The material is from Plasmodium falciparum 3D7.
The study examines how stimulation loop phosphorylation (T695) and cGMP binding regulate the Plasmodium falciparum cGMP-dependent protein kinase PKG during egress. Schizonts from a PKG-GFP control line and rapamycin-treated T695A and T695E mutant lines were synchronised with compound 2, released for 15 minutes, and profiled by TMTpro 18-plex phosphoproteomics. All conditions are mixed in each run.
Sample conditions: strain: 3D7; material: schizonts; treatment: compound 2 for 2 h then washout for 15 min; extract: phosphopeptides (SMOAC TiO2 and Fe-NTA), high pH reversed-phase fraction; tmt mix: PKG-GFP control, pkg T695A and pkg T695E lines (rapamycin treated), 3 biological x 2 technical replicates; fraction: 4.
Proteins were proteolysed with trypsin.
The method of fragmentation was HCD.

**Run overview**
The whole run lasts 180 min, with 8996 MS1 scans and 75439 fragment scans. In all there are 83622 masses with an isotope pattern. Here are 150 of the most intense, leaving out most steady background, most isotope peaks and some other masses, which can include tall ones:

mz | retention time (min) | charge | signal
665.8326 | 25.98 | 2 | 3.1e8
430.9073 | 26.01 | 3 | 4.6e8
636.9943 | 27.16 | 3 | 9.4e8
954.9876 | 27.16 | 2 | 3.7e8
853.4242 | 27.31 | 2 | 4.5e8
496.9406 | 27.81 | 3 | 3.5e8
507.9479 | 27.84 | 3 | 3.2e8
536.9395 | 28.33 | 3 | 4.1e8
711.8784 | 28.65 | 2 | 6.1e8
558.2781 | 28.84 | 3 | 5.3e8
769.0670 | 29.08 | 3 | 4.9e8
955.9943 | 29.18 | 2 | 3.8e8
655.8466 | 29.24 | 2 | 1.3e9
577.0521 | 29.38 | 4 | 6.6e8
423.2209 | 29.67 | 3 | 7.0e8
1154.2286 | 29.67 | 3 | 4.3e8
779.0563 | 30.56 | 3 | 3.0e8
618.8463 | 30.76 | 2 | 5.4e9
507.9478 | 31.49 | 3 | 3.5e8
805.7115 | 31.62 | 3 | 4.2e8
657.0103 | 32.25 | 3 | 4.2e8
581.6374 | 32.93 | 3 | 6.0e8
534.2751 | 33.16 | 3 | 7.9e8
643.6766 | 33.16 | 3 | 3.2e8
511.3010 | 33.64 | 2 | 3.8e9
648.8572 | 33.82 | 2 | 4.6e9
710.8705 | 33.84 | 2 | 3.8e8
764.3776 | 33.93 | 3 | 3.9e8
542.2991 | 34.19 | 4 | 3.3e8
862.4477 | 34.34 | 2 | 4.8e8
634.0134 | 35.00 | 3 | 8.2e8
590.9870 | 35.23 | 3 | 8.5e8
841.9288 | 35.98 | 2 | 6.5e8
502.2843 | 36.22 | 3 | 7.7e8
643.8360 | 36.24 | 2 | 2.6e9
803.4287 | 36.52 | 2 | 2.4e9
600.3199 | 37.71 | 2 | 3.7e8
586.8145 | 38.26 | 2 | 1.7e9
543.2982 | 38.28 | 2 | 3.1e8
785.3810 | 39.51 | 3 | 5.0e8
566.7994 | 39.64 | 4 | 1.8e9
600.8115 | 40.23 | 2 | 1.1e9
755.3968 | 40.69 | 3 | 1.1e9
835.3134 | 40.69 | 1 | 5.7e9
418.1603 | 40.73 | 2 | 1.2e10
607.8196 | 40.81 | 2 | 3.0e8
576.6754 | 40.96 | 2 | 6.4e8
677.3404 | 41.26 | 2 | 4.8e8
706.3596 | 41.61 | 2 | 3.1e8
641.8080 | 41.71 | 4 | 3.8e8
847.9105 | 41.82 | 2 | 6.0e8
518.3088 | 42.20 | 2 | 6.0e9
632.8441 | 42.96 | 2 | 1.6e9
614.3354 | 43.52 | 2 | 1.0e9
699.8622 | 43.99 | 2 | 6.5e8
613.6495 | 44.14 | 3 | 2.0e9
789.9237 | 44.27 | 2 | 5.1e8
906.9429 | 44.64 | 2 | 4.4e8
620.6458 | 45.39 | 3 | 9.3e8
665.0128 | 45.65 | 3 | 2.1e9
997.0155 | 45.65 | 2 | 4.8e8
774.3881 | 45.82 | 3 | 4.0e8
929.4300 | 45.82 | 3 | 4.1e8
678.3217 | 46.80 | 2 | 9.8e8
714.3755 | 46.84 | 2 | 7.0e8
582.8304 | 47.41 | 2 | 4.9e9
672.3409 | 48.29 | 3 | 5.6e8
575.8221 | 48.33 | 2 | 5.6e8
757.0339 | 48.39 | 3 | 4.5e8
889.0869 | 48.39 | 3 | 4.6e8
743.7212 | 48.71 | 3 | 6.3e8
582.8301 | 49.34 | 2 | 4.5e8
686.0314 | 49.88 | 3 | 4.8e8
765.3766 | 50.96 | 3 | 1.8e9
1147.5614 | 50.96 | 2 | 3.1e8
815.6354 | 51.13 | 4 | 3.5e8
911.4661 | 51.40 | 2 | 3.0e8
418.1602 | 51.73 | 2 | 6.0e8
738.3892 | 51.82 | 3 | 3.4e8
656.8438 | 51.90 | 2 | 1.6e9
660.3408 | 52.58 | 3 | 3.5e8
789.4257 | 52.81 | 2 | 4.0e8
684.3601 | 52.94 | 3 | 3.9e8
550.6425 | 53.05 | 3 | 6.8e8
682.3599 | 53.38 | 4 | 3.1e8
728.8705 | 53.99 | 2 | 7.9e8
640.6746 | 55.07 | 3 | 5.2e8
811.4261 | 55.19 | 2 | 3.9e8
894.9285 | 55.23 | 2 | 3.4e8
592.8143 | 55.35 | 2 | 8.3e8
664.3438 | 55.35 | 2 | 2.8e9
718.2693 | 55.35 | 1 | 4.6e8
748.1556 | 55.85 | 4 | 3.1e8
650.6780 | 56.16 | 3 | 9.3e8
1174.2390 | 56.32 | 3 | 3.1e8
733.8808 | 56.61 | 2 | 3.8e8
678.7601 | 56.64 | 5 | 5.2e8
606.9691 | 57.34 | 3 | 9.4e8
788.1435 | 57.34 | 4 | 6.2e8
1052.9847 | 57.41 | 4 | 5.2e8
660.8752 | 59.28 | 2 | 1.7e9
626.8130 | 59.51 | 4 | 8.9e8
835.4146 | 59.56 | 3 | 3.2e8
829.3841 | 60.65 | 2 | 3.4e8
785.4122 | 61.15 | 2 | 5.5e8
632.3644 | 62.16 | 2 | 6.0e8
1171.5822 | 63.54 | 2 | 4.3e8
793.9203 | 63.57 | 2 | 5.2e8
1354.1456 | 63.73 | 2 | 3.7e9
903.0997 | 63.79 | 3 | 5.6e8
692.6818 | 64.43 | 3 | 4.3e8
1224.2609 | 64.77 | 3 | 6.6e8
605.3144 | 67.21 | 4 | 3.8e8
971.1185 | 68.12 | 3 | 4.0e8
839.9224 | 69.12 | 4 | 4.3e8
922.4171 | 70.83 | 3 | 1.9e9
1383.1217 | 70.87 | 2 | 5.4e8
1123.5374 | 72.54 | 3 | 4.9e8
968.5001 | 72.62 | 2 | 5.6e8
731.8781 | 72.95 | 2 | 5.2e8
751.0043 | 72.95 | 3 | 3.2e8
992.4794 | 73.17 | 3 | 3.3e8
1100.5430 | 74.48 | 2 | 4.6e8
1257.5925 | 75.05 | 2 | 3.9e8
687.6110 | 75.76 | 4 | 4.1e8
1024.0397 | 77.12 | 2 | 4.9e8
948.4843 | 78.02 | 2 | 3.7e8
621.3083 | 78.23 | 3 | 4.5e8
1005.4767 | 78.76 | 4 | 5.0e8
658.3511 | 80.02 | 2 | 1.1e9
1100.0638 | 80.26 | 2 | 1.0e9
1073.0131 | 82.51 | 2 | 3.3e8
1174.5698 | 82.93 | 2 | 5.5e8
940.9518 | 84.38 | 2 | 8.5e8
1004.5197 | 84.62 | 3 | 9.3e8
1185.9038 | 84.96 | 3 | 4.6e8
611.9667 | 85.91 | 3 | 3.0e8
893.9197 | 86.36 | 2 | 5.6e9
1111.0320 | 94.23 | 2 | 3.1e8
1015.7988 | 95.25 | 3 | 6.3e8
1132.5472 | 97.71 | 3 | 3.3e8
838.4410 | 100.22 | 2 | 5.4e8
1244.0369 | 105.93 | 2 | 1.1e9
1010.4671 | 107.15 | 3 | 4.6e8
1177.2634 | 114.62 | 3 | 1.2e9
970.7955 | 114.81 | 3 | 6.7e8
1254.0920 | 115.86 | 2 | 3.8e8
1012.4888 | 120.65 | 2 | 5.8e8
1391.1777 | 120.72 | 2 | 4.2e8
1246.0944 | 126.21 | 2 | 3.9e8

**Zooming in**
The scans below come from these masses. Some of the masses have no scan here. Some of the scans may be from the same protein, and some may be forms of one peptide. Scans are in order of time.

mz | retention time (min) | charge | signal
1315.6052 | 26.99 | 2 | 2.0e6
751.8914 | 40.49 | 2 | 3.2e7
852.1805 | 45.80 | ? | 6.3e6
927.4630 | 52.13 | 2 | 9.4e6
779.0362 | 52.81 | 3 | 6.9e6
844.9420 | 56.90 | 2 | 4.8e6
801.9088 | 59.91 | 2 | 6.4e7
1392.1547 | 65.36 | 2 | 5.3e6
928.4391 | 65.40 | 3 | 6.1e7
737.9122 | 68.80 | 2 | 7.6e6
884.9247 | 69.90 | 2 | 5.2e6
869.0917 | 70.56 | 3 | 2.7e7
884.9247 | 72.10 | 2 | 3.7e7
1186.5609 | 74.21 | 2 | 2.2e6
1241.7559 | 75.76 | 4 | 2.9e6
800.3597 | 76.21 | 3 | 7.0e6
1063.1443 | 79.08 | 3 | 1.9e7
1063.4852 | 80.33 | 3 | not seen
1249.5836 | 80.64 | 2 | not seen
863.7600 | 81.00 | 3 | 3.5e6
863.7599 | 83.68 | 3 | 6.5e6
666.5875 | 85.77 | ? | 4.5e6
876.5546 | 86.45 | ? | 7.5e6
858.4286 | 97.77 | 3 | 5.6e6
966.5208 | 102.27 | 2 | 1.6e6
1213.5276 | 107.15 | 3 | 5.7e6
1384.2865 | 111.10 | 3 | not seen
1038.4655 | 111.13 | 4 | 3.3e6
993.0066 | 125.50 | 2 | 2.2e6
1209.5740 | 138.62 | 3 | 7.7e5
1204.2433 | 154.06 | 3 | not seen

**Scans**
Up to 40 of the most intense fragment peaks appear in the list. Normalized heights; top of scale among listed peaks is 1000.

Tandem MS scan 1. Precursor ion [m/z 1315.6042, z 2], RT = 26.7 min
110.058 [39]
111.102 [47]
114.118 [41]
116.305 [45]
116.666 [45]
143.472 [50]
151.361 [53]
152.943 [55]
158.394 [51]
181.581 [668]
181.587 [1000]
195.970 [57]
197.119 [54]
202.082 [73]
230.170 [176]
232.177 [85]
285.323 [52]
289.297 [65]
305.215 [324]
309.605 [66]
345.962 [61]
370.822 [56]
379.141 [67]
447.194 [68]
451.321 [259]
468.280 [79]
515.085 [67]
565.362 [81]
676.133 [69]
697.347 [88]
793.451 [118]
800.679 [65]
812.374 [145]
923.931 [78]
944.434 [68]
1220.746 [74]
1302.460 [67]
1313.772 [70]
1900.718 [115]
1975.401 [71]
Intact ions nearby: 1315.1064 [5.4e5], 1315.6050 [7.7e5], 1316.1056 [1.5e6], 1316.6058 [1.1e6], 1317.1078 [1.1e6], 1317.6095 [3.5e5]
Possible identities: no peptide assigned

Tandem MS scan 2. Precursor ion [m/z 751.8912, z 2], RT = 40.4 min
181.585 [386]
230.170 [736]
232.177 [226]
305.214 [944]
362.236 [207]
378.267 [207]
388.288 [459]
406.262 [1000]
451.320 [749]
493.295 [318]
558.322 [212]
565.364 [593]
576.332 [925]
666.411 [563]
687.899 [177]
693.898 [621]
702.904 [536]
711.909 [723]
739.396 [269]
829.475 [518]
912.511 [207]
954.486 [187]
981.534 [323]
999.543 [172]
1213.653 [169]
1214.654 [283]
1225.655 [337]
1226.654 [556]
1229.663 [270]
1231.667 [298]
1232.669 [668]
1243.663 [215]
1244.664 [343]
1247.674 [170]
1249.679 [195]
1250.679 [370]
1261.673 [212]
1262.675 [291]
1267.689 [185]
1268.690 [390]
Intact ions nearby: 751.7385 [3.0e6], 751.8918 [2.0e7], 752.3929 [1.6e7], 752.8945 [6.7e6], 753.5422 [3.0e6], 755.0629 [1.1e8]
Possible identities:
1) (tmtpro)-TST(ph)YTNK(tmtpro) | almost certain, 98%
Assigned peaks:
ion	m/z
y1	451.32
y2	565.36
y3	666.41
y4	829.48
b1	406.26
b2	493.30
y5-H3PO4	912.51
y6-H3PO4	999.54
b3-H3PO4	576.33
b4-H3PO4	739.40
b6-H3PO4	954.49
a1	378.27
precursor-H3PO4²⁺	702.90
whole tag	305.21

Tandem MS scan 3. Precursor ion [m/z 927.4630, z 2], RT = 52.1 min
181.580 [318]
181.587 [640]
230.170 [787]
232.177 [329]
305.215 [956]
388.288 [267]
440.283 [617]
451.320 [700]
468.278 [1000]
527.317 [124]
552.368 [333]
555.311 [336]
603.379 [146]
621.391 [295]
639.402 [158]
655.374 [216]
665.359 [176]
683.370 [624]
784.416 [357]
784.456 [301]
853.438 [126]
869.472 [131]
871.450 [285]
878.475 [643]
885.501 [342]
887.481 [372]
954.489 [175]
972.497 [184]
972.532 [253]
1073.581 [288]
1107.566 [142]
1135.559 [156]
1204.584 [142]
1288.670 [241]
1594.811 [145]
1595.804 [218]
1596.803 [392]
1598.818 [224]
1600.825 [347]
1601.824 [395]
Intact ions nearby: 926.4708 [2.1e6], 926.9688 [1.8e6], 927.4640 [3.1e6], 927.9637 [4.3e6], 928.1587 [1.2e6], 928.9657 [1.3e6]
Possible identities:
1) (tmtpro)-YSQTSTYS(ph)TK(tmtpro) | almost certain, 98%
Assigned peaks:
ion	m/z
y1	451.32
y2	552.37
b1	468.28
b2	555.31
b3	683.37
b4	784.42
b5	871.45
b6	972.50
b7	1135.56
y3-H3PO4	621.39
y4-H3PO4	784.46
y5-H3PO4	885.50
y6-H3PO4	972.53
y7-H3PO4	1073.58
y9-H3PO4	1288.67
b3-H2O	665.36
b5-H2O	853.44
b6-H2O	954.49
b8-H3PO4	1204.58
a1	440.28
a2	527.32
a3	655.37
a7	1107.57
precursor-H3PO4²⁺	878.48
whole tag	305.22

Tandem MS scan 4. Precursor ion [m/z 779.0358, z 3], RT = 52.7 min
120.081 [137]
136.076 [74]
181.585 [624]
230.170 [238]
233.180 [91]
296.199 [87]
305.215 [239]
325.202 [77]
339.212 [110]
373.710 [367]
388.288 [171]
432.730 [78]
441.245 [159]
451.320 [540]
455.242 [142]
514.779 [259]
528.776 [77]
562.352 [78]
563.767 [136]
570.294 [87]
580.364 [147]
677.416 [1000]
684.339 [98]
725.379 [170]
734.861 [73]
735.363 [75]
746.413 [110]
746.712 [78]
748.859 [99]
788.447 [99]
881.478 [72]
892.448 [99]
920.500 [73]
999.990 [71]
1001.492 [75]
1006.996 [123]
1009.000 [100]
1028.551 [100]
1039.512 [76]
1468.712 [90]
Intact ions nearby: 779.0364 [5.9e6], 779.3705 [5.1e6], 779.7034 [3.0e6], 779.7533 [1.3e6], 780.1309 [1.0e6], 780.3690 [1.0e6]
Possible identities:
1) (tmtpro)-SRES(ph)YFM(ox)NNEPEK(tmtpro) | highly likely, 90%
2) (tmtpro)-S(ph)RESYFM(ox)NNEPEK(tmtpro) | less likely, 10%
Assigned peaks (first sequence):
ion	m/z
y1	451.32
y2	580.36
y3	677.42
y3²⁺	339.21
y5	920.50
y2-H2O	562.35
y4-H2O	788.45
b4-H3PO4	746.41
b4-H3PO4²⁺	373.71
b5-H3PO4²⁺	455.24
b6-H3PO4²⁺	528.78
Imm-F	120.08
Imm-Y	136.08
whole tag	305.22

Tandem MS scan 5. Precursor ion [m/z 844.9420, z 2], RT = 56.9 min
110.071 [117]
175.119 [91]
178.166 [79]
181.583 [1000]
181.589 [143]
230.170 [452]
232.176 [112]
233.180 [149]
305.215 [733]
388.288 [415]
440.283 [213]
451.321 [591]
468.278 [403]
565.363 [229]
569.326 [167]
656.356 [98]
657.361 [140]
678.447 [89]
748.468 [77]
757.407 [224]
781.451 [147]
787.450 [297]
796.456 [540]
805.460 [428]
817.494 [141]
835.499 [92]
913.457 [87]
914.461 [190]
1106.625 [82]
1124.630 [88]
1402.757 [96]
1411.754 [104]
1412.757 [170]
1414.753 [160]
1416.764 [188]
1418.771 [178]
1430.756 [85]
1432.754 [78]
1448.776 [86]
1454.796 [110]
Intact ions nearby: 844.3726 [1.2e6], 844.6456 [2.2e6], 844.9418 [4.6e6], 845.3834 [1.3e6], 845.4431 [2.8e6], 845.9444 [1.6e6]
Possible identities:
1) (tmtpro)-YTSTSS(ph)LNK(tmtpro) | about even, 60%
2) (tmtpro)-YTSTS(ph)SLNK(tmtpro) | less likely, 35%
Assigned peaks (first sequence):
ion	m/z
y1	451.32
y2	565.36
y3	678.45
b1	468.28
b2	569.33
b3	656.36
b4	757.41
y5-H2O	914.46
b6-H3PO4	913.46
a1	440.28
whole tag	305.22

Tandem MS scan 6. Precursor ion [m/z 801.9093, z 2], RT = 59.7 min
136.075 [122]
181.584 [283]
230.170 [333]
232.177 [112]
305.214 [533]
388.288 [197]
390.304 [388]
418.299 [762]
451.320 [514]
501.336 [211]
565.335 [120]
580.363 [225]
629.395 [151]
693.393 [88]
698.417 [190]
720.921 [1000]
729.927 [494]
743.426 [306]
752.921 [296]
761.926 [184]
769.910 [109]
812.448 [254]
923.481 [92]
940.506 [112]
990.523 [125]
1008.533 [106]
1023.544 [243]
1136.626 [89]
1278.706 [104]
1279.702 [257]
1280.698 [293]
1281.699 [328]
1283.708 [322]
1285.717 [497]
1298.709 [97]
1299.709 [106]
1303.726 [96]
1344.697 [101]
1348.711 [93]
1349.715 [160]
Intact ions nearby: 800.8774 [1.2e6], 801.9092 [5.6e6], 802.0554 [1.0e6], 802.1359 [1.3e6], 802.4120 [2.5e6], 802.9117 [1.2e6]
Possible identities:
1) (tmtpro)-LM(ox)QS(ph)YEK(tmtpro) | almost certain, 99%
Assigned peaks:
ion	m/z
y1	451.32
y2	580.36
y3	743.43
b1	418.30
b2	565.34
b3	693.39
y4-H3PO4	812.45
y5-H3PO4	940.51
b2-CH4SO	501.34
b3-CH4SO	629.40
a1	390.30
precursor-H3PO4²⁺	752.92
precursor-CH4SO²⁺	769.91
Imm-Y	136.08
whole tag	305.21

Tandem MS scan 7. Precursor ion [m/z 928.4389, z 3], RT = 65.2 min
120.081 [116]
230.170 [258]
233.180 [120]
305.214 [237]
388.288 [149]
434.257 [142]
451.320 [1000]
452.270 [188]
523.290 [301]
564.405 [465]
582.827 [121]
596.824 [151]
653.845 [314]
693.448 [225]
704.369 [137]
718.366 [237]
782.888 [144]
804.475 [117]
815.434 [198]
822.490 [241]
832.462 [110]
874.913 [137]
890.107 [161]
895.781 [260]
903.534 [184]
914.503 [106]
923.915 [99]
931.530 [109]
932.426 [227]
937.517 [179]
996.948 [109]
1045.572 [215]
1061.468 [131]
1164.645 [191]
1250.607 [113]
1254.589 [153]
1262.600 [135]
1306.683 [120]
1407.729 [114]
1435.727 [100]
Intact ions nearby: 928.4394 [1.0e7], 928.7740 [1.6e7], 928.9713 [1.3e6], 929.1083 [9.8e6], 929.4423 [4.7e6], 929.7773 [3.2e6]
Possible identities:
1) (tmtpro)-ERQNVNFNEES(ph)DDEELK(tmtpro) | almost certain, 99%
Assigned peaks:
ion	m/z
y1	451.32
y2	564.41
y3	693.45
y4	822.49
y5	937.52
b1	434.26
b4	832.46
b5	931.53
b6	1045.57
b6²⁺	523.29
b7²⁺	596.82
b8	1306.68
b8²⁺	653.85
b9	1435.73
b9²⁺	718.37
b10²⁺	782.89
y4-H2O	804.48
y8-H3PO4	1250.61
b4-NH3	815.43
b5-NH3	914.50
b12-H3PO4²⁺	874.91
b13-H3PO4²⁺	932.43
b14-H3PO4²⁺	996.95
b15-H3PO4²⁺	1061.47
a5	903.53
a9	1407.73
precursor-H3PO4³⁺	895.78
Imm-F	120.08
whole tag	305.21

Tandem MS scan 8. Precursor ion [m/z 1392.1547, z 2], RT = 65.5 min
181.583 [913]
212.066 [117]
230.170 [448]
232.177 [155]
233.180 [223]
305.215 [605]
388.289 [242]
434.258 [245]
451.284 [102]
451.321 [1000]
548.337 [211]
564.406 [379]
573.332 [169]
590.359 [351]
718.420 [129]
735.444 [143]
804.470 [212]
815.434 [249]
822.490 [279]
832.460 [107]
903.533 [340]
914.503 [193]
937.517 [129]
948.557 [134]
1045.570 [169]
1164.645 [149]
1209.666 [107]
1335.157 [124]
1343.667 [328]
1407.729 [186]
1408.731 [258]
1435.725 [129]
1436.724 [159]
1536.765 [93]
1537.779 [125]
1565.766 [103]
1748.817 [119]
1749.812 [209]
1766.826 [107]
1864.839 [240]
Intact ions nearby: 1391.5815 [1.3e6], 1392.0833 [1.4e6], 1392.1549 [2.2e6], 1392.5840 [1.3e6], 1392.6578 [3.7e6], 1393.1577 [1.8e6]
Same neutral mass as scan 7, at another charge and at about the same time. Recurring here: that scan's b1, b4, b6, b9, y1, y2, y4 and y5.
Possible identities:
1) (tmtpro)-ERQNVNFNEES(ph)DDEELK(tmtpro) | almost certain, 99%
Assigned peaks:
ion	m/z
y1	451.32
y2	564.41
y4	822.49
y5	937.52
b1	434.26
b2	590.36
b3	718.42
b4	832.46
b6	1045.57
b9	1435.73
b2-NH3	573.33
b4-NH3	815.43
b5-NH3	914.50
b12-H3PO4	1748.82
a4	804.47
a9	1407.73
whole tag	305.22
a9+i	1408.73
b9+i	1436.72
b12-H3PO4+i	1749.81

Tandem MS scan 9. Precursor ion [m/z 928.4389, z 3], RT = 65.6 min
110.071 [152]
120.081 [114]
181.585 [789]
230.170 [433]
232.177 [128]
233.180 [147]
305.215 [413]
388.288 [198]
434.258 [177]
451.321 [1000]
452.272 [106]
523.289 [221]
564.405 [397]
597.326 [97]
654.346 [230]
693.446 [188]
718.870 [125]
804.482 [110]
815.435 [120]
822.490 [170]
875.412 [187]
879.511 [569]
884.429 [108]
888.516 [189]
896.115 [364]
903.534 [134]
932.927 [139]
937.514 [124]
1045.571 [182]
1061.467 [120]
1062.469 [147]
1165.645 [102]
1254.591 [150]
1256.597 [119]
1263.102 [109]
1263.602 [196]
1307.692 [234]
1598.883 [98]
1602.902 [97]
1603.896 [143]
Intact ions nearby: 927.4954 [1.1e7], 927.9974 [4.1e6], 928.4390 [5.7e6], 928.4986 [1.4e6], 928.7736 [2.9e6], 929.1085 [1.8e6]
The same precursor as scan 7 and at about the same time. Shared peaks include that scan's b1, b6, b6²⁺, y1, y2, y3, y4 and y5.
Possible identities:
1) (tmtpro)-ERQNVNFNEES(ph)DDEELK(tmtpro) | highly likely, 90%
Assigned peaks:
ion	m/z
y1	451.32
y2	564.41
y3	693.45
y4	822.49
y5	937.51
b1	434.26
b6	1045.57
b6²⁺	523.29
y4-H2O	804.48
b4-NH3	815.44
b15-H3PO4²⁺	1061.47
Imm-F	120.08
whole tag	305.22

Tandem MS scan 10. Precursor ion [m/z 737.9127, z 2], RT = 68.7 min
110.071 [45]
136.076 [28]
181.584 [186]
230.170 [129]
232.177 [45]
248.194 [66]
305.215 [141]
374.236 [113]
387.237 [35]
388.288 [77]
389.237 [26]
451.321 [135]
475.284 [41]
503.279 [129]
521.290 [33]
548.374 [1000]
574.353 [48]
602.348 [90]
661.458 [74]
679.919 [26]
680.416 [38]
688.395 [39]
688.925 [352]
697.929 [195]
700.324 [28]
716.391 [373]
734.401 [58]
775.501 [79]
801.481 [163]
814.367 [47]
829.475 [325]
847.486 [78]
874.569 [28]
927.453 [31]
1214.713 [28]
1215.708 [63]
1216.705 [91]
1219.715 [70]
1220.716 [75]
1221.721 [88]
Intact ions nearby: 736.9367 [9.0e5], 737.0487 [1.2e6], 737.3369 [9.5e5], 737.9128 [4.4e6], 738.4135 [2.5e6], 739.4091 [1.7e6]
Possible identities:
1) (tmtpro)-S(ph)EVNIPK(tmtpro) | almost certain, 99%
Assigned peaks:
ion	m/z
y1	451.32
y2	548.37
y3	661.46
y4	775.50
y5	874.57
b3	700.32
b4	814.37
b5	927.45
b2-H3PO4	503.28
b3-H3PO4	602.35
b4-H3PO4	716.39
b5-H3PO4	829.48
precursor-H3PO4²⁺	688.93
whole tag	305.22

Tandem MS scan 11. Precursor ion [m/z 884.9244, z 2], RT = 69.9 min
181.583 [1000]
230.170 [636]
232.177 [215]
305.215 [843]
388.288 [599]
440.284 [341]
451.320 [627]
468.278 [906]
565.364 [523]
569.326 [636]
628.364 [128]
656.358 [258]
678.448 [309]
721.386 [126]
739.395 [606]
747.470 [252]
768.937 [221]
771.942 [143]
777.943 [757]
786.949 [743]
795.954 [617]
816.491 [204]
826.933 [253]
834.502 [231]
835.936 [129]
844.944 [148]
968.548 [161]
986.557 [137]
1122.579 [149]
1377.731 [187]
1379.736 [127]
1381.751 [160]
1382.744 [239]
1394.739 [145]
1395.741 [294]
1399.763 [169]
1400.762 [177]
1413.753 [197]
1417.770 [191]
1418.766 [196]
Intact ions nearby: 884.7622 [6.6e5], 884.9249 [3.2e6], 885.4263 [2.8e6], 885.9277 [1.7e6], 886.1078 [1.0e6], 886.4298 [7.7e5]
Possible identities:
1) (tmtpro)-YTST(ph)SS(ph)LNK(tmtpro) | highly likely, 85%
2) (tmtpro)-YTST(ph)S(ph)SLNK(tmtpro) | less likely, 5%
Assigned peaks (first sequence):
ion	m/z
y1	451.32
y2	565.36
y3	678.45
b1	468.28
b2	569.33
b3	656.36
y4-H3PO4	747.47
y5-H3PO4	834.50
b4-H3PO4	739.40
a1	440.28
a3	628.36
precursor-H3PO4²⁺	835.94
whole tag	305.22

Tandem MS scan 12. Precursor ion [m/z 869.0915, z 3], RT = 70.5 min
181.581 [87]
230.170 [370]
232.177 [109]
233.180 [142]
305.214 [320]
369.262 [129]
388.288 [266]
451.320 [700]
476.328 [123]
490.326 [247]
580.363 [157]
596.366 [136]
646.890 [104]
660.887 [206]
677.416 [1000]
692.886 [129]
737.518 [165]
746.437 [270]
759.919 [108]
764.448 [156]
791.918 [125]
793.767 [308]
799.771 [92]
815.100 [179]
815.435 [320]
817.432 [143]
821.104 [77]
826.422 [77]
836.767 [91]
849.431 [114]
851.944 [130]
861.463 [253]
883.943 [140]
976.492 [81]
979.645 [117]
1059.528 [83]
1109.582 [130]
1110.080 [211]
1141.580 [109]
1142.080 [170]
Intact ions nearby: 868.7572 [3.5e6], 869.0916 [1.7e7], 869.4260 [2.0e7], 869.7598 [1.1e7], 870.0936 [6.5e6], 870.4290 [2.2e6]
Possible identities:
1) (tmtpro)-K(tmtpro)LEM(ox)EEM(ox)DDS(ph)PEK(tmtpro) | almost certain, 99%
Assigned peaks:
ion	m/z
y1	451.32
y2	580.36
y3	677.42
b1	737.52
b1²⁺	369.26
b3	979.65
b3²⁺	490.33
b6²⁺	692.89
y4-H3PO4	746.44
y5-H3PO4	861.46
y6-H3PO4	976.49
whole tag	305.21

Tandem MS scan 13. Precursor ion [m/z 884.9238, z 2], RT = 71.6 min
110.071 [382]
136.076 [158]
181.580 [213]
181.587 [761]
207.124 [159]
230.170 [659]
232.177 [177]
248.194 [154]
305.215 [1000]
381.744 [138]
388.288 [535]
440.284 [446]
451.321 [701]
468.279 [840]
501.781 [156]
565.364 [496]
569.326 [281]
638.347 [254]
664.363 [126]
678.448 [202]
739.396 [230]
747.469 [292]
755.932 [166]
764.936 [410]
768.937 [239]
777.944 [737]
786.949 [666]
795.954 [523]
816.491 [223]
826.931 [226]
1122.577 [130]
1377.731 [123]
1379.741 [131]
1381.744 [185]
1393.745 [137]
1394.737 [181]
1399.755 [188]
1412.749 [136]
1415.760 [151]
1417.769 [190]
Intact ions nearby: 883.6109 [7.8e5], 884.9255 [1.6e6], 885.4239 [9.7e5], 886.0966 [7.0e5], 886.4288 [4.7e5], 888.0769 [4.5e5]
The same precursor as scan 11, but 2 min later. A modification may sit on another residue here, which would move the fragments between the two sites. The peaks in common include scan 11's b1, b2, y1, y2 and y3.
Possible identities:
1) (tmtpro)-YTS(ph)TSS(ph)LNK(tmtpro) | about even, 60%
2) (tmtpro)-YTSTS(ph)S(ph)LNK(tmtpro) | less likely, 15%
3) (tmtpro)-YTST(ph)SS(ph)LNK(tmtpro) | less likely, 10%
4) (tmtpro)-YTS(ph)TS(ph)SLNK(tmtpro) | less likely, 5%
Assigned peaks (first sequence):
ion	m/z
y1	451.32
y2	565.36
y3	678.45
b1	468.28
b2	569.33
y4-H3PO4	747.47
b3-H3PO4	638.35
b4-H3PO4	739.40
a1	440.28
Imm-Y	136.08
whole tag	305.22

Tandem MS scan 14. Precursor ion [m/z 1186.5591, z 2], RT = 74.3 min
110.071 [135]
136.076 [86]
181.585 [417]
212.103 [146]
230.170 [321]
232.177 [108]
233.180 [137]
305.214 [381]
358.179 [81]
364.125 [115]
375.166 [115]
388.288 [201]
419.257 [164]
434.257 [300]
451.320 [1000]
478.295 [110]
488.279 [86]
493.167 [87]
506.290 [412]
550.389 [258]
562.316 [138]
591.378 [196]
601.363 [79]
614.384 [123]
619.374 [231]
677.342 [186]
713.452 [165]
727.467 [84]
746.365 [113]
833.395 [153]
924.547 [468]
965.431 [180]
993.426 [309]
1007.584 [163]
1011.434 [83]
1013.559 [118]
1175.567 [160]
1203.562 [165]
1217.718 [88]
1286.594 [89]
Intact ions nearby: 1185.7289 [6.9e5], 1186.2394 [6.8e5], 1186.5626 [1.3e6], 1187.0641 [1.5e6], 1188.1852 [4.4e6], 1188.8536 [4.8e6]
Possible identities:
1) (tmtpro)-EQDS(ph)SC(cam)PIM(ox)PNYVK(tmtpro) | about even, 55%
2) (tmtpro)-EQDSS(ph)C(cam)PIM(ox)PNYVK(tmtpro) | about even, 40%
Assigned peaks (first sequence):
ion	m/z
y1	451.32
y2	550.39
y3	713.45
y5	924.55
b1	434.26
b2	562.32
b3	677.34
y6-CH4SO	1007.58
y8-CH4SO	1217.72
b4-H3PO4	746.37
b5-H3PO4	833.40
b6-H3PO4	993.43
b8-H3PO4	1203.56
int. PN	212.10
int. PIM(ox)	358.18
int. PNY	375.17
Imm-Y	136.08
whole tag	305.21

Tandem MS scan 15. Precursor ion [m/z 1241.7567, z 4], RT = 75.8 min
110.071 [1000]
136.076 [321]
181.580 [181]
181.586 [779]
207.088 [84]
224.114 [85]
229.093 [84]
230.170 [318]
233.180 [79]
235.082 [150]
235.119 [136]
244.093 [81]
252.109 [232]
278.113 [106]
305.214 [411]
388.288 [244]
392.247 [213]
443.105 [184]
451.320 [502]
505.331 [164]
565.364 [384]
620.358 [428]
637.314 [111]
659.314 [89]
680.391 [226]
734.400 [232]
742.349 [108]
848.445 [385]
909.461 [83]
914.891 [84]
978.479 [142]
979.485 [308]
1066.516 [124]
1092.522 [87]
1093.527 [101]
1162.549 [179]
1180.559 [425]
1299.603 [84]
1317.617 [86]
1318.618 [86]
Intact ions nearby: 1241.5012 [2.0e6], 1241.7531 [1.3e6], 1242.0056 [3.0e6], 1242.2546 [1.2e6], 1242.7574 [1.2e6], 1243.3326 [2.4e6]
Possible identities:
1) (tmtpro)-SIDNNMSNHPS(ph)DDDYTYNYGNINHNENSYNS(ph)NDDNK(tmtpro) isolated at M+1 | more likely than not, 75%
Assigned peaks:
ion	m/z
y1	451.32
y2	565.36
y3	680.39
y5	909.46
b1	392.25
b2	505.33
b3	620.36
b4	734.40
b5	848.45
b6	979.49
b7	1066.52
b8	1180.56
b9	1317.62
b9²⁺	659.31
y6-H3PO4	978.48
y7-H3PO4	1092.52
b8-H2O	1162.55
b9-H2O	1299.60
b11-H3PO4²⁺	742.35
b14-H3PO4²⁺	914.89
int. NH-CO	224.11
int. NN	229.09
int. HP	235.12
int. NE	244.09
int. NH	252.11
int. YN	278.11
Imm-H	110.07
Imm-Y	136.08
whole tag	305.21
y7-H3PO4+i	1093.53
b9+i	1318.62

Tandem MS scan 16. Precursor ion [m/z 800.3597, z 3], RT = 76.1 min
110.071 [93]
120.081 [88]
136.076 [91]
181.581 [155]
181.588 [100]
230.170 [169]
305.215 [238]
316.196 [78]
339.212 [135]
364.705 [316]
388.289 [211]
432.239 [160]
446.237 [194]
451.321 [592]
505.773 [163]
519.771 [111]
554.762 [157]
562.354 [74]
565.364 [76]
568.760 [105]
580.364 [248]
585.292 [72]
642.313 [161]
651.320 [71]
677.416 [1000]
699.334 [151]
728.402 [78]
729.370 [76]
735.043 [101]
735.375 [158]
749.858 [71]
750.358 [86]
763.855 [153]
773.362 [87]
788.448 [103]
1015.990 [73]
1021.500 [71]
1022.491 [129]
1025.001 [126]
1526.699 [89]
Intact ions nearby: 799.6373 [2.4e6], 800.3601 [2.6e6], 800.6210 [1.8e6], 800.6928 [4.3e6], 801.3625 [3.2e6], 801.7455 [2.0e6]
Against scan 4, the neutral mass is about 63.97 Da heavier. The peaks in common include scan 4's y1, y2, y3 and y3²⁺.
Possible identities:
1) (tmtpro)-SRES(ph)Y(ph)FMNNEPEK(tmtpro) | about even, 55%
2) (tmtpro)-S(ph)RES(ph)YFMNNEPEK(tmtpro) | less likely, 20%
3) (tmtpro)-S(ph)RESY(ph)FMNNEPEK(tmtpro) | less likely, 15%
Assigned peaks (first sequence):
ion	m/z
y1	451.32
y2	580.36
y3	677.42
y3²⁺	339.21
y2-H2O	562.35
y4-H2O	788.45
b6-H3PO4²⁺	568.76
Imm-F	120.08
Imm-Y	136.08
whole tag	305.22

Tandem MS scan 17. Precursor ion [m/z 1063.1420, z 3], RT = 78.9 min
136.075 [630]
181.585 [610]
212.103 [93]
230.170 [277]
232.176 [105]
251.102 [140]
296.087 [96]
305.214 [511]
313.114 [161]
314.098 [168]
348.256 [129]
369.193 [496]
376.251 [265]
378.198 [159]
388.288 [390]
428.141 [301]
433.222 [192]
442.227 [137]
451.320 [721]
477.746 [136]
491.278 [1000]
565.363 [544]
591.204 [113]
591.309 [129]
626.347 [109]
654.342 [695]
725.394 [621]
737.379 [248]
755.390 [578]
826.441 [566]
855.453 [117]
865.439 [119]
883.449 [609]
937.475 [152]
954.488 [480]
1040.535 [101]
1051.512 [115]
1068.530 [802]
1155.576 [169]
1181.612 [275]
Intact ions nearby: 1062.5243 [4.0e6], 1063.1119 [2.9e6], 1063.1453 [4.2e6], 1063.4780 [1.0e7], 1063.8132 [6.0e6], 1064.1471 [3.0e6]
Possible identities:
1) (tmtpro)-ADYTQANLYNS(ph)EDYSNQTC(cam)NK(tmtpro) | about even, 55%
2) (tmtpro)-ADYTQANLY(ph)NSEDYSNQTC(cam)NK(tmtpro) | less likely, 20%
3) (tmtpro)-ADYTQANLYNSEDYSNQT(ph)C(cam)NK(tmtpro) | less likely, 10%
4) (tmtpro)-ADYTQANLYNSEDY(ph)SNQTC(cam)NK(tmtpro) | less likely, 5%
Assigned peaks (first sequence):
ion	m/z
y1	451.32
y2	565.36
y3	725.39
y4	826.44
y7	1155.58
b1	376.25
b2	491.28
b3	654.34
b4	755.39
b5	883.45
b6	954.49
b7	1068.53
b8	1181.61
b4-H2O	737.38
b5-H2O	865.44
a1	348.26
a3	626.35
a5	855.45
a7	1040.54
int. YS	251.10
Imm-Y	136.08
whole tag	305.21

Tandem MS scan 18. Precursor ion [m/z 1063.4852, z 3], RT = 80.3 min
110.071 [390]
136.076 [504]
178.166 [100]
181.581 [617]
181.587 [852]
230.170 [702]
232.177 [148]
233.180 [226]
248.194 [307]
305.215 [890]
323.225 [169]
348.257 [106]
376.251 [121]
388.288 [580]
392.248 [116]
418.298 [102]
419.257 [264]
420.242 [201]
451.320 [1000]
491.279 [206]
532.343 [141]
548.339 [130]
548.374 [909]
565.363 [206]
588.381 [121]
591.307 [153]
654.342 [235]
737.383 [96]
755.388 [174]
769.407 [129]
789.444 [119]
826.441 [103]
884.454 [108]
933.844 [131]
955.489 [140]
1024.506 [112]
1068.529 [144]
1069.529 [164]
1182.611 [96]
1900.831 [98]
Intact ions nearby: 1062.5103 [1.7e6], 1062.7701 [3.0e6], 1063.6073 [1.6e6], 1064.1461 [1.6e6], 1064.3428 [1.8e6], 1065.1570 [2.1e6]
Possible identities:
1) (tmtpro)-ADYTQANLY(ph)NSEDYSNQ(deam)TC(cam)NK(tmtpro) | about even, 60%
2) (tmtpro)-ADYTQANLY(ph)NSEDYSN(deam)QTC(cam)NK(tmtpro) | less likely, 20%
Assigned peaks (first sequence):
ion	m/z
y1	451.32
y2	565.36
y4	826.44
y5	955.49
y6	1069.53
b1	376.25
b2	491.28
b3	654.34
b4	755.39
b7	1068.53
y2-NH3	548.34
b4-H2O	737.38
a1	348.26
Imm-Y	136.08
whole tag	305.22

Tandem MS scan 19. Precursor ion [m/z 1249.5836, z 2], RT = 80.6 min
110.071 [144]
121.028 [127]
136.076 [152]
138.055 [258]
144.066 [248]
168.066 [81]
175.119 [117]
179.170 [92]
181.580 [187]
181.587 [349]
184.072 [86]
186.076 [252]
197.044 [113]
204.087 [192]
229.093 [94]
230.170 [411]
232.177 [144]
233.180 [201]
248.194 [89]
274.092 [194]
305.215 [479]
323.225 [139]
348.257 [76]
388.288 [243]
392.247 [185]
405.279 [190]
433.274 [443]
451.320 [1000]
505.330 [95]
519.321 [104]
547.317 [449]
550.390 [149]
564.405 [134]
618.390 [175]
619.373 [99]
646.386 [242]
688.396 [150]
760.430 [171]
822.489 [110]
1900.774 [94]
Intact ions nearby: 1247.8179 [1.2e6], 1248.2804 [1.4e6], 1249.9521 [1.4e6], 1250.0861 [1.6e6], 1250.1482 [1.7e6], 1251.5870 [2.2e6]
Compared with scan 8, the neutral mass is about 285.14 Da lighter. Recurring here: scan 8's y1, y2 and y4. Shifted by that mass: scan 8's b3 to 433.27 (b1 here), b4 to 547.32 (b2 here), b6 to 760.43 (b4 here).
Possible identities:
1) (tmtpro)-QNVNFNEES(ph)DDEELK(tmtpro) | almost certain, 99%
Assigned peaks:
ion	m/z
y1	451.32
y2	564.41
y4	822.49
b1	433.27
b2	547.32
b3	646.39
b4	760.43
a1	405.28
a2	519.32
a3	618.39
whole tag	305.22

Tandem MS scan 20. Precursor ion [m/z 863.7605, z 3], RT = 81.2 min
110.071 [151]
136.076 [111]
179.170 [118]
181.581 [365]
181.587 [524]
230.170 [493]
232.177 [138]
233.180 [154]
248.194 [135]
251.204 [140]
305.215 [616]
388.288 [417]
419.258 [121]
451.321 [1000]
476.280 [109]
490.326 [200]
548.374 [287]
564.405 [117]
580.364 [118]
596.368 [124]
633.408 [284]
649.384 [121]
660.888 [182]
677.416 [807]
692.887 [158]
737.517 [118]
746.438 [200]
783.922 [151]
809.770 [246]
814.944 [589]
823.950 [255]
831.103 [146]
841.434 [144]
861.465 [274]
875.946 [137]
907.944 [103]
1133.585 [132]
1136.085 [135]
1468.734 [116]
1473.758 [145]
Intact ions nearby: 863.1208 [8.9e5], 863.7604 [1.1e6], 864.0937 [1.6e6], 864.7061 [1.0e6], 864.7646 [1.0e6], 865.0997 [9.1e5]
Relative to scan 12, the neutral mass is about 15.99 Da lighter. Shared peaks include scan 12's b1, b3²⁺, b6²⁺, y1, y2 and y3.
Possible identities:
1) (tmtpro)-K(tmtpro)LEM(ox)EEMDDS(ph)PEK(tmtpro) | highly likely, 95%
Assigned peaks:
ion	m/z
y1	451.32
y2	580.36
y3	677.42
b1	737.52
b3²⁺	490.33
b6²⁺	692.89
y4-H3PO4	746.44
y5-H3PO4	861.47
b10-H3PO4²⁺	907.94
precursor-H3PO4³⁺	831.10
whole tag	305.22

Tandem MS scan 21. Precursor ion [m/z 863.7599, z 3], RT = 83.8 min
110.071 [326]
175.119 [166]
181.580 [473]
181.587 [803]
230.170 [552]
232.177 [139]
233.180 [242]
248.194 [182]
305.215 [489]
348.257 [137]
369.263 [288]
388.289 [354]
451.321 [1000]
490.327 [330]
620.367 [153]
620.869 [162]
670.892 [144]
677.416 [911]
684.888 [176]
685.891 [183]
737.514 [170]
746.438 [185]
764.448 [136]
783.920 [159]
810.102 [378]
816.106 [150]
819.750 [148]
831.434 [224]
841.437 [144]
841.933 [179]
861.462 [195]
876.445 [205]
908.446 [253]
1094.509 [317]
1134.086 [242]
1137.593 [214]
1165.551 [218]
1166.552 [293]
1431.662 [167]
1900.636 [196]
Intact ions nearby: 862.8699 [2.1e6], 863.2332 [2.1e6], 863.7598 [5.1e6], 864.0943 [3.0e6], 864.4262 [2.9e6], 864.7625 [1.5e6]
Same precursor as scan 20, but 3 min later. A modification may sit on another residue here, which would move the fragments between the two sites. Recurring here: that scan's b1, b3²⁺, y1 and y3.
Possible identities:
1) (tmtpro)-K(tmtpro)LEMEEM(ox)DDS(ph)PEK(tmtpro) | almost certain, 99%
Assigned peaks:
ion	m/z
y1	451.32
y3	677.42
b1	737.51
b1²⁺	369.26
b3²⁺	490.33
b5²⁺	620.37
b6²⁺	684.89
y4-H3PO4	746.44
y5-H3PO4	861.46
whole tag	305.22
b5²⁺+i	620.87

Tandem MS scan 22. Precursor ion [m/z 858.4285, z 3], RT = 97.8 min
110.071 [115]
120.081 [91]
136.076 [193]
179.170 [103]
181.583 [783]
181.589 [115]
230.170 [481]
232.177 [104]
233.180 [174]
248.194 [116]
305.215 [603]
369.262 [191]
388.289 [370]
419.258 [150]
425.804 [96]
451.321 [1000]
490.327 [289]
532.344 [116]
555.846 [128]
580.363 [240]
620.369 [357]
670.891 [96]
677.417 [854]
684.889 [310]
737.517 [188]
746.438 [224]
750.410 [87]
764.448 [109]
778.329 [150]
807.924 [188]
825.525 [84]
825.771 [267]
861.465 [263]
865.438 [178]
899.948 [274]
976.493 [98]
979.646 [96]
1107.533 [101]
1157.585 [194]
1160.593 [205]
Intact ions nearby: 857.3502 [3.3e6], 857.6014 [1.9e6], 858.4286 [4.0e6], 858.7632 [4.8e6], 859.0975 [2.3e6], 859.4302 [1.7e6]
Compared with scan 21, this peptide measures about 15.99 Da lighter. The peaks in common include that scan's b1, b1²⁺, b3²⁺, b5²⁺, b6²⁺, y1 and y3.
Possible identities:
1) (tmtpro)-K(tmtpro)LEMEEMDDS(ph)PEK(tmtpro) | almost certain, 99%
Assigned peaks:
ion	m/z
y1	451.32
y2	580.36
y3	677.42
b1	737.52
b1²⁺	369.26
b2²⁺	425.80
b3	979.65
b3²⁺	490.33
b4²⁺	555.85
b5²⁺	620.37
b6²⁺	684.89
b7²⁺	750.41
b8²⁺	807.92
b9²⁺	865.44
y4-H3PO4	746.44
y5-H3PO4	861.47
y6-H3PO4	976.49
y7-H3PO4	1107.53
b10-H3PO4²⁺	899.95
precursor-H3PO4³⁺	825.77
whole tag	305.22

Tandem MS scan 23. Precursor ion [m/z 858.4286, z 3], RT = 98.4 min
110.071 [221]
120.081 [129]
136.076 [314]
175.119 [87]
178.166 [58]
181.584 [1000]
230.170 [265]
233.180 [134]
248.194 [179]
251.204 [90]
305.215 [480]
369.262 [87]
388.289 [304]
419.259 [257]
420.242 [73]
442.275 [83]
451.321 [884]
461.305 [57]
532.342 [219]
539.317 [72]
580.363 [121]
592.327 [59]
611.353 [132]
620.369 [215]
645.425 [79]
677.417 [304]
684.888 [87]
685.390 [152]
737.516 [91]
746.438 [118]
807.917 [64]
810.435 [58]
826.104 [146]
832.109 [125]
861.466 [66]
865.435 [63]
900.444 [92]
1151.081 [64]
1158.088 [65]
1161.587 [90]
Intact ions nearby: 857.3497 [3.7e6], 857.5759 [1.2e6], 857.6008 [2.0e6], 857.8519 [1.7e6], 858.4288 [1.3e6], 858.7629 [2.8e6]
The same precursor as scan 22. Shared peaks include that scan's b1²⁺, b5²⁺, b6²⁺, b8²⁺, b9²⁺, y1, y2 and y3.
Possible identities:
1) (tmtpro)-K(tmtpro)LEMEEMDDS(ph)PEK(tmtpro) | almost certain, 99%
Assigned peaks:
ion	m/z
y1	451.32
y2	580.36
y3	677.42
b1	737.52
b1²⁺	369.26
b5²⁺	620.37
b6²⁺	684.89
b8²⁺	807.92
b9²⁺	865.44
y4-H3PO4	746.44
y5-H3PO4	861.47
whole tag	305.22

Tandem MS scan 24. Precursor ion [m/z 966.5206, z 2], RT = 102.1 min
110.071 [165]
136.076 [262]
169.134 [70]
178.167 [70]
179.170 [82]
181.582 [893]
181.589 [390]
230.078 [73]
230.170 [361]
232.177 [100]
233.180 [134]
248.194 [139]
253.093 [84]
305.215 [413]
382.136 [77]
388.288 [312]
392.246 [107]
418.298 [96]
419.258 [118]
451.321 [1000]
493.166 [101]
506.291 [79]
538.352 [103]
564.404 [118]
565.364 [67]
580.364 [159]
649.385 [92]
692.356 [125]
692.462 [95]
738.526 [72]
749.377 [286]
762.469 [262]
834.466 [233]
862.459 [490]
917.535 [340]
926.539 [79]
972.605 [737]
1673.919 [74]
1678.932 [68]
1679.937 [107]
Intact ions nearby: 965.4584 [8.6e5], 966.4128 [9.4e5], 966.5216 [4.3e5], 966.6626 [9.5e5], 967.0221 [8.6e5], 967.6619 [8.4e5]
Possible identities:
1) (tmtpro)-SNGEGLPLLS(ph)EK(tmtpro) | almost certain, 99%
Assigned peaks:
ion	m/z
y1	451.32
y2	580.36
b1	392.25
b2	506.29
b4	692.36
b5	749.38
b6	862.46
y3-H3PO4	649.39
y4-H3PO4	762.47
y6-H3PO4	972.61
a6	834.47
precursor-H3PO4²⁺	917.54
whole tag	305.22

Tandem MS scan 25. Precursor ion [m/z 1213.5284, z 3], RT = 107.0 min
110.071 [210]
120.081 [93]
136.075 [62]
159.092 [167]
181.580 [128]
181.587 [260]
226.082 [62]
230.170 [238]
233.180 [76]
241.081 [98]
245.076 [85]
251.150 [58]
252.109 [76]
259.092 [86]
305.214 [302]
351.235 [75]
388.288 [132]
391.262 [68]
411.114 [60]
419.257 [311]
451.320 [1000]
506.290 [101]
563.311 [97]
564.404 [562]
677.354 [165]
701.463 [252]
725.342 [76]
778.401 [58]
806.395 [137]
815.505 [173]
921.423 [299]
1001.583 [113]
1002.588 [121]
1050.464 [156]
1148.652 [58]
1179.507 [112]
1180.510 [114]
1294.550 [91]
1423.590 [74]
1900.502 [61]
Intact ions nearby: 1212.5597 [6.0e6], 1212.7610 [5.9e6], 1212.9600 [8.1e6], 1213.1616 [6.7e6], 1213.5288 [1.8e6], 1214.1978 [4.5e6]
Possible identities:
1) (tmtpro)-NSGNEDEENEGQS(ph)DDEEDIFWNHLK(tmtpro) | almost certain, 99%
Assigned peaks:
ion	m/z
y1	451.32
y2	564.40
y3	701.46
y3²⁺	351.24
y4	815.51
y5	1001.58
y6	1148.65
b1	419.26
b2	506.29
b3	563.31
b4	677.35
b5	806.40
b6	921.42
b7	1050.46
b8	1179.51
a1	391.26
a5	778.40
int. EE-H2O	241.08
int. ED	245.08
int. HL	251.15
int. NH	252.11
int. EE	259.09
Imm-H	110.07
Imm-F	120.08
Imm-W	159.09
whole tag	305.21
y5+i	1002.59
b8+i	1180.51

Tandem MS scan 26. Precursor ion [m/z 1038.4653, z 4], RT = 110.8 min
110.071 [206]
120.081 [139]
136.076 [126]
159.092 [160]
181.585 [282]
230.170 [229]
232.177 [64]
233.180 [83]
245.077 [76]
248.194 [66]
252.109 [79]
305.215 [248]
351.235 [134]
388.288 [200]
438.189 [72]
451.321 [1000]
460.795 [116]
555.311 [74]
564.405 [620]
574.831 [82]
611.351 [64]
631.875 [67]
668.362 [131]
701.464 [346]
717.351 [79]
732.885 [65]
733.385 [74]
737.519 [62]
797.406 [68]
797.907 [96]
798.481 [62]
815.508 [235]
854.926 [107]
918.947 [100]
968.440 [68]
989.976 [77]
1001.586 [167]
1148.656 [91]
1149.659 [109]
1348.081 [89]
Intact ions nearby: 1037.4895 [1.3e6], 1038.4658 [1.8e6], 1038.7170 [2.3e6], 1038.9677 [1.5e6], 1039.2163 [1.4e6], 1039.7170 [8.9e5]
Compared with scan 25, the neutral mass is about 512.27 Da heavier. The peaks in common include that scan's y1, y2, y3, y3²⁺, y4, y5 and y6.
Possible identities:
1) (tmtpro)-K(tmtpro)NS(ph)GNEDEENEGQS(ph)DDEEDIFWNHLK(tmtpro) | highly likely, 90%
Assigned peaks:
ion	m/z
y1	451.32
y2	564.41
y3	701.46
y3²⁺	351.24
y4	815.51
y5	1001.59
y6	1148.66
y6²⁺	574.83
b1	737.52
b7²⁺	717.35
y4-NH3	798.48
b3-H3PO4²⁺	460.80
b7-H3PO4²⁺	668.36
b8-H3PO4²⁺	732.89
b9-H3PO4²⁺	797.41
b11-H3PO4²⁺	918.95
int. ED	245.08
int. NH	252.11
int. WNH	438.19
Imm-H	110.07
Imm-F	120.08
Imm-W	159.09
whole tag	305.22
b8-H3PO4²⁺+i	733.39
b9-H3PO4²⁺+i	797.91
y6+i	1149.66

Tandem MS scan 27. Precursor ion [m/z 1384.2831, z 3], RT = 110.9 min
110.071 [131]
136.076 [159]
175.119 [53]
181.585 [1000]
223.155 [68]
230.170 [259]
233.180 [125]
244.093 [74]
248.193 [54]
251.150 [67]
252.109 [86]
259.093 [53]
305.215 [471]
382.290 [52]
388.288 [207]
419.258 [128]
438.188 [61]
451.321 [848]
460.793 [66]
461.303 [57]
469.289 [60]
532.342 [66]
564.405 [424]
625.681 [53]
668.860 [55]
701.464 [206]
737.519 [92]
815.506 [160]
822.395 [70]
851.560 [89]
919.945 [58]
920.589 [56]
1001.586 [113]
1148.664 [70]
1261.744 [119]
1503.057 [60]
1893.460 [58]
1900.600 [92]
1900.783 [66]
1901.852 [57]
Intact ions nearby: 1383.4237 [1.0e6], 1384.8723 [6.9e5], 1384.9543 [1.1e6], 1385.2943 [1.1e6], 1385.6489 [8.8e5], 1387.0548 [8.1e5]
The same neutral mass as scan 26, at another charge and at about the same time. Recurring here: that scan's b1, y1, y2, y3, y4, y5 and y6.
Possible identities:
1) (tmtpro)-K(tmtpro)NS(ph)GNEDEENEGQS(ph)DDEEDIFWNHLK(tmtpro) | highly likely, 90%
Assigned peaks:
ion	m/z
y1	451.32
y2	564.41
y3	701.46
y4	815.51
y5	1001.59
y6	1148.66
y7	1261.74
b1	737.52
b2	851.56
b3-H3PO4	920.59
b3-H3PO4²⁺	460.79
int. WNH	438.19
Imm-H	110.07
whole tag	305.22

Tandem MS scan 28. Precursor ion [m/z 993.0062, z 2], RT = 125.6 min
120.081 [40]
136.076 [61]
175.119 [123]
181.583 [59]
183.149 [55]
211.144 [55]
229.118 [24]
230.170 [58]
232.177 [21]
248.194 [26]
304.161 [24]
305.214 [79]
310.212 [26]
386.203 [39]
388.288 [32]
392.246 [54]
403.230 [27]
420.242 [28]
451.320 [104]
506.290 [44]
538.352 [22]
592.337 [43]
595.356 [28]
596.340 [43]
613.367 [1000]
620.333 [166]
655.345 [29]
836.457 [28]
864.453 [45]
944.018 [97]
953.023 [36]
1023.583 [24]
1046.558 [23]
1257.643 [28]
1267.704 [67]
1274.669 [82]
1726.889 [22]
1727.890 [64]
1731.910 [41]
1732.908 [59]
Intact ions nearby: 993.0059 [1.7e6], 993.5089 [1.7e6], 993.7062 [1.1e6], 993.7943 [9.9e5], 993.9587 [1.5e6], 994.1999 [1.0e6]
Possible identities:
1) (tmtpro)-SNNPFLS(ph)IDPIVER | almost certain, 99%
Assigned peaks:
ion	m/z
y1	175.12
y2	304.16
y3	403.23
y5	613.37
b1	392.25
b2	506.29
b3	620.33
b5	864.45
y3-NH3	386.20
y5-H2O	595.36
y5-NH3	596.34
y9-H3PO4	1023.58
y11-H3PO4	1267.70
b7-H3PO4	1046.56
b9-H3PO4	1274.67
a3	592.34
a5	836.46
precursor-H3PO4²⁺	944.02
int. PI-CO	183.15
int. PI	211.14
int. ID	229.12
int. PIV	310.21
Imm-F	120.08
whole tag	305.21

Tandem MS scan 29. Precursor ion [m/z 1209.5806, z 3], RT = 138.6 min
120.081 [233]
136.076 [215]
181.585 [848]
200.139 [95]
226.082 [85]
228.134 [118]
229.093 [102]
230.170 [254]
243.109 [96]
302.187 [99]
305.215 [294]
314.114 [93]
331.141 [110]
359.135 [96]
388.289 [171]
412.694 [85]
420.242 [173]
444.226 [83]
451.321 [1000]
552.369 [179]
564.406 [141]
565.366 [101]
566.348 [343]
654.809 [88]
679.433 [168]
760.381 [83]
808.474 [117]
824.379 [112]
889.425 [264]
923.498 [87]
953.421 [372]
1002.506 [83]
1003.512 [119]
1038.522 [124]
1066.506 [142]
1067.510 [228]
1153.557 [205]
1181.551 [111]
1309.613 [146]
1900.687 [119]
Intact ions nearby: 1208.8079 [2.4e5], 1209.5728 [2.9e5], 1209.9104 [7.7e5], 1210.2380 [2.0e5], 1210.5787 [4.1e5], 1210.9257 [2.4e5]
Possible identities:
1) (tmtpro)-DM(ox)QEEINQALS(ph)FNLINNVDDDEIDK(tmtpro) | highly likely, 90%
Assigned peaks:
ion	m/z
y1	451.32
y2	566.35
y3	679.43
y4	808.47
y5	923.50
y6	1038.52
y7	1153.56
b1	420.24
b4	824.38
b5	953.42
b6	1066.51
b4-CH4SO	760.38
b5-CH4SO	889.43
b6-CH4SO	1002.51
int. IN-CO	200.14
int. IN	228.13
int. NN	229.09
int. NQ	243.11
Imm-F	120.08
whole tag	305.22

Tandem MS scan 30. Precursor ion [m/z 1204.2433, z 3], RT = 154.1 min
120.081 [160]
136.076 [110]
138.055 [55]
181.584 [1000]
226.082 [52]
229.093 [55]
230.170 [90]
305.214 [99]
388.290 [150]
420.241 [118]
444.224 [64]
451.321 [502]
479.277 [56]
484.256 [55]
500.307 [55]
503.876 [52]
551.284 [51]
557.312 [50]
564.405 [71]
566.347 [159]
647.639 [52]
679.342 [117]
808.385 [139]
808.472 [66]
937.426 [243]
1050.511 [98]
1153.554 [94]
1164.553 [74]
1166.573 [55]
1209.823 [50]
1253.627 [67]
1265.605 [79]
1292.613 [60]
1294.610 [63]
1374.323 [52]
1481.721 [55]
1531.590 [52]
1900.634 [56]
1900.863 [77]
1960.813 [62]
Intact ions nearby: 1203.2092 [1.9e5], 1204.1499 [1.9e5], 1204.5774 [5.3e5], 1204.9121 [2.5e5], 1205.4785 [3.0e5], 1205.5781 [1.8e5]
Against scan 29, this peptide measures about 16.01 Da lighter. The peaks in common include scan 29's b1, y1, y2, y4 and y7. Shifted by that mass: that scan's b4 to 808.39, b5 to 937.43, b6 to 1050.51.
Possible identities:
1) (tmtpro)-DMQEEINQALS(ph)FNLINNVDDDEIDK(tmtpro) | almost certain, 99%
Assigned peaks:
ion	m/z
y1	451.32
y2	566.35
y4	808.47
y7	1153.55
b1	420.24
b2	551.28
b3	679.34
b4	808.39
b5	937.43
b6	1050.51
b7	1164.55
b8	1292.61
y23-H3PO4²⁺	1481.72
int. NN	229.09
Imm-F	120.08
whole tag	305.21

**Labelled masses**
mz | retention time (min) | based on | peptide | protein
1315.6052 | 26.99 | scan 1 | unknown | -
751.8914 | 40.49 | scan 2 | (tmtpro)-TST(ph)YTNK(tmtpro) | Serine/threonine protein kinase, putative (Q8IL57)
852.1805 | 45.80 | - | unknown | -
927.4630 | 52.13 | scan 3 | (tmtpro)-YSQTSTYS(ph)TK(tmtpro) | Alpha/beta-hydrolase, putative (A0A5K1K859)
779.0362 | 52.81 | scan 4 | (tmtpro)-SRES(ph)YFM(ox)NNEPEK(tmtpro) (site uncertain) | Alpha/beta-hydrolase, putative (A0A5K1K859)
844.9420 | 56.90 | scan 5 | (tmtpro)-YTSTSS(ph)LNK(tmtpro) (site uncertain) | Alpha/beta-hydrolase, putative (A0A5K1K859)
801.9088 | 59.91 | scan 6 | (tmtpro)-LM(ox)QS(ph)YEK(tmtpro) | Alpha/beta-hydrolase, putative (A0A5K1K859)
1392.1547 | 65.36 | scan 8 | (tmtpro)-ERQNVNFNEES(ph)DDEELK(tmtpro) | Vacuolar-sorting protein SNF7, putative (A0A144A0N0)
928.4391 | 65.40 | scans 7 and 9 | (tmtpro)-ERQNVNFNEES(ph)DDEELK(tmtpro) | Vacuolar-sorting protein SNF7, putative (A0A144A0N0)
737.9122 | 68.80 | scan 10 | (tmtpro)-S(ph)EVNIPK(tmtpro) | Alpha/beta-hydrolase, putative (A0A5K1K859)
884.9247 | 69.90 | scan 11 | (tmtpro)-YTST(ph)SS(ph)LNK(tmtpro) (site uncertain) | Alpha/beta-hydrolase, putative (A0A5K1K859)
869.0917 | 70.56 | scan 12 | (tmtpro)-K(tmtpro)LEM(ox)EEM(ox)DDS(ph)PEK(tmtpro) | RNA-binding protein, putative (Q8IKT8)
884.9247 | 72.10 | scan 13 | (tmtpro)-YTS(ph)TSS(ph)LNK(tmtpro) (site uncertain) | Alpha/beta-hydrolase, putative (A0A5K1K859)
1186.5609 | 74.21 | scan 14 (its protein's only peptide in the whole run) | (tmtpro)-EQDS(ph)SC(cam)PIM(ox)PNYVK(tmtpro) (site uncertain) | Formin 1 (Q8I3F9) (rests on one peptide)
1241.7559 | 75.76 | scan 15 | (tmtpro)-SIDNNMSNHPS(ph)DDDYTYNYGNINHNENSYNS(ph)NDDNK(tmtpro) isolated at M+1 (uncertain) | RNA-binding protein, putative (Q8IKT8), if the peptide is right
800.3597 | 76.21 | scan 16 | (tmtpro)-SRES(ph)Y(ph)FMNNEPEK(tmtpro) (site uncertain) | Alpha/beta-hydrolase, putative (A0A5K1K859)
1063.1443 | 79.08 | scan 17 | (tmtpro)-ADYTQANLYNS(ph)EDYSNQTC(cam)NK(tmtpro) (site uncertain) | Alpha/beta-hydrolase, putative (A0A5K1K859)
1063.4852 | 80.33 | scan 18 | (tmtpro)-ADYTQANLY(ph)NSEDYSNQ(deam)TC(cam)NK(tmtpro) (uncertain) | Alpha/beta-hydrolase, putative (A0A5K1K859), if the peptide is right
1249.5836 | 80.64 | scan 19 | (tmtpro)-QNVNFNEES(ph)DDEELK(tmtpro) | Vacuolar-sorting protein SNF7, putative (A0A144A0N0)
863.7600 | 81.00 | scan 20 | (tmtpro)-K(tmtpro)LEM(ox)EEMDDS(ph)PEK(tmtpro) | RNA-binding protein, putative (Q8IKT8)
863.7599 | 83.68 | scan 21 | (tmtpro)-K(tmtpro)LEMEEM(ox)DDS(ph)PEK(tmtpro) | RNA-binding protein, putative (Q8IKT8)
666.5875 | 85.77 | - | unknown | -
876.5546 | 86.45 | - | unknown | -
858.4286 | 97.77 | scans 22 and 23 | (tmtpro)-K(tmtpro)LEMEEMDDS(ph)PEK(tmtpro) | RNA-binding protein, putative (Q8IKT8)
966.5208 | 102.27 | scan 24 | (tmtpro)-SNGEGLPLLS(ph)EK(tmtpro) | PF3D7_1116500
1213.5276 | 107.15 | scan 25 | (tmtpro)-NSGNEDEENEGQS(ph)DDEEDIFWNHLK(tmtpro) | RNA-binding protein, putative (Q8IKT8)
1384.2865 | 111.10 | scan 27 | (tmtpro)-K(tmtpro)NS(ph)GNEDEENEGQS(ph)DDEEDIFWNHLK(tmtpro) | RNA-binding protein, putative (Q8IKT8)
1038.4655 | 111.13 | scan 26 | (tmtpro)-K(tmtpro)NS(ph)GNEDEENEGQS(ph)DDEEDIFWNHLK(tmtpro) | RNA-binding protein, putative (Q8IKT8)
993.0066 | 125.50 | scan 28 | (tmtpro)-SNNPFLS(ph)IDPIVER | PF3D7_1116500
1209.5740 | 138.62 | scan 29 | (tmtpro)-DM(ox)QEEINQALS(ph)FNLINNVDDDEIDK(tmtpro) | Vacuolar-sorting protein SNF7, putative (A0A144A0N0)
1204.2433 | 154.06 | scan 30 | (tmtpro)-DMQEEINQALS(ph)FNLINNVDDDEIDK(tmtpro) | Vacuolar-sorting protein SNF7, putative (A0A144A0N0)

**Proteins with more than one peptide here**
- Scans 3, 4, 5, 6, 10, 11, 13, 16 and 17: 6 peptides of Alpha/beta-hydrolase, putative (PF3D7_1328500, A0A5K1K859). These scans cover residues 248-263, 282-294, 704-713 and 890-917 of its 1004 residues. Scan 18 may belong here too.
- Scans 7, 8, 9, 19, 29 and 30: 3 peptides of Vacuolar-sorting protein SNF7, putative (PF3D7_1243500, A0A144A0N0). These scans cover residues 144-168 and 203-219 of its 226 residues.
- Scans 12, 20, 21, 22, 23, 25, 26 and 27: 3 peptides of RNA-binding protein, putative (PF3D7_1454000, Q8IKT8). These scans cover residues 65-90 and 241-253 of its 511 residues. Scan 15 may belong here too.
- Scans 24 and 28: 2 peptides of Folate transporter 2 (PF3D7_1116500, Q8IIK1). These scans cover residues 5-18 and 21-32 of its 455 residues.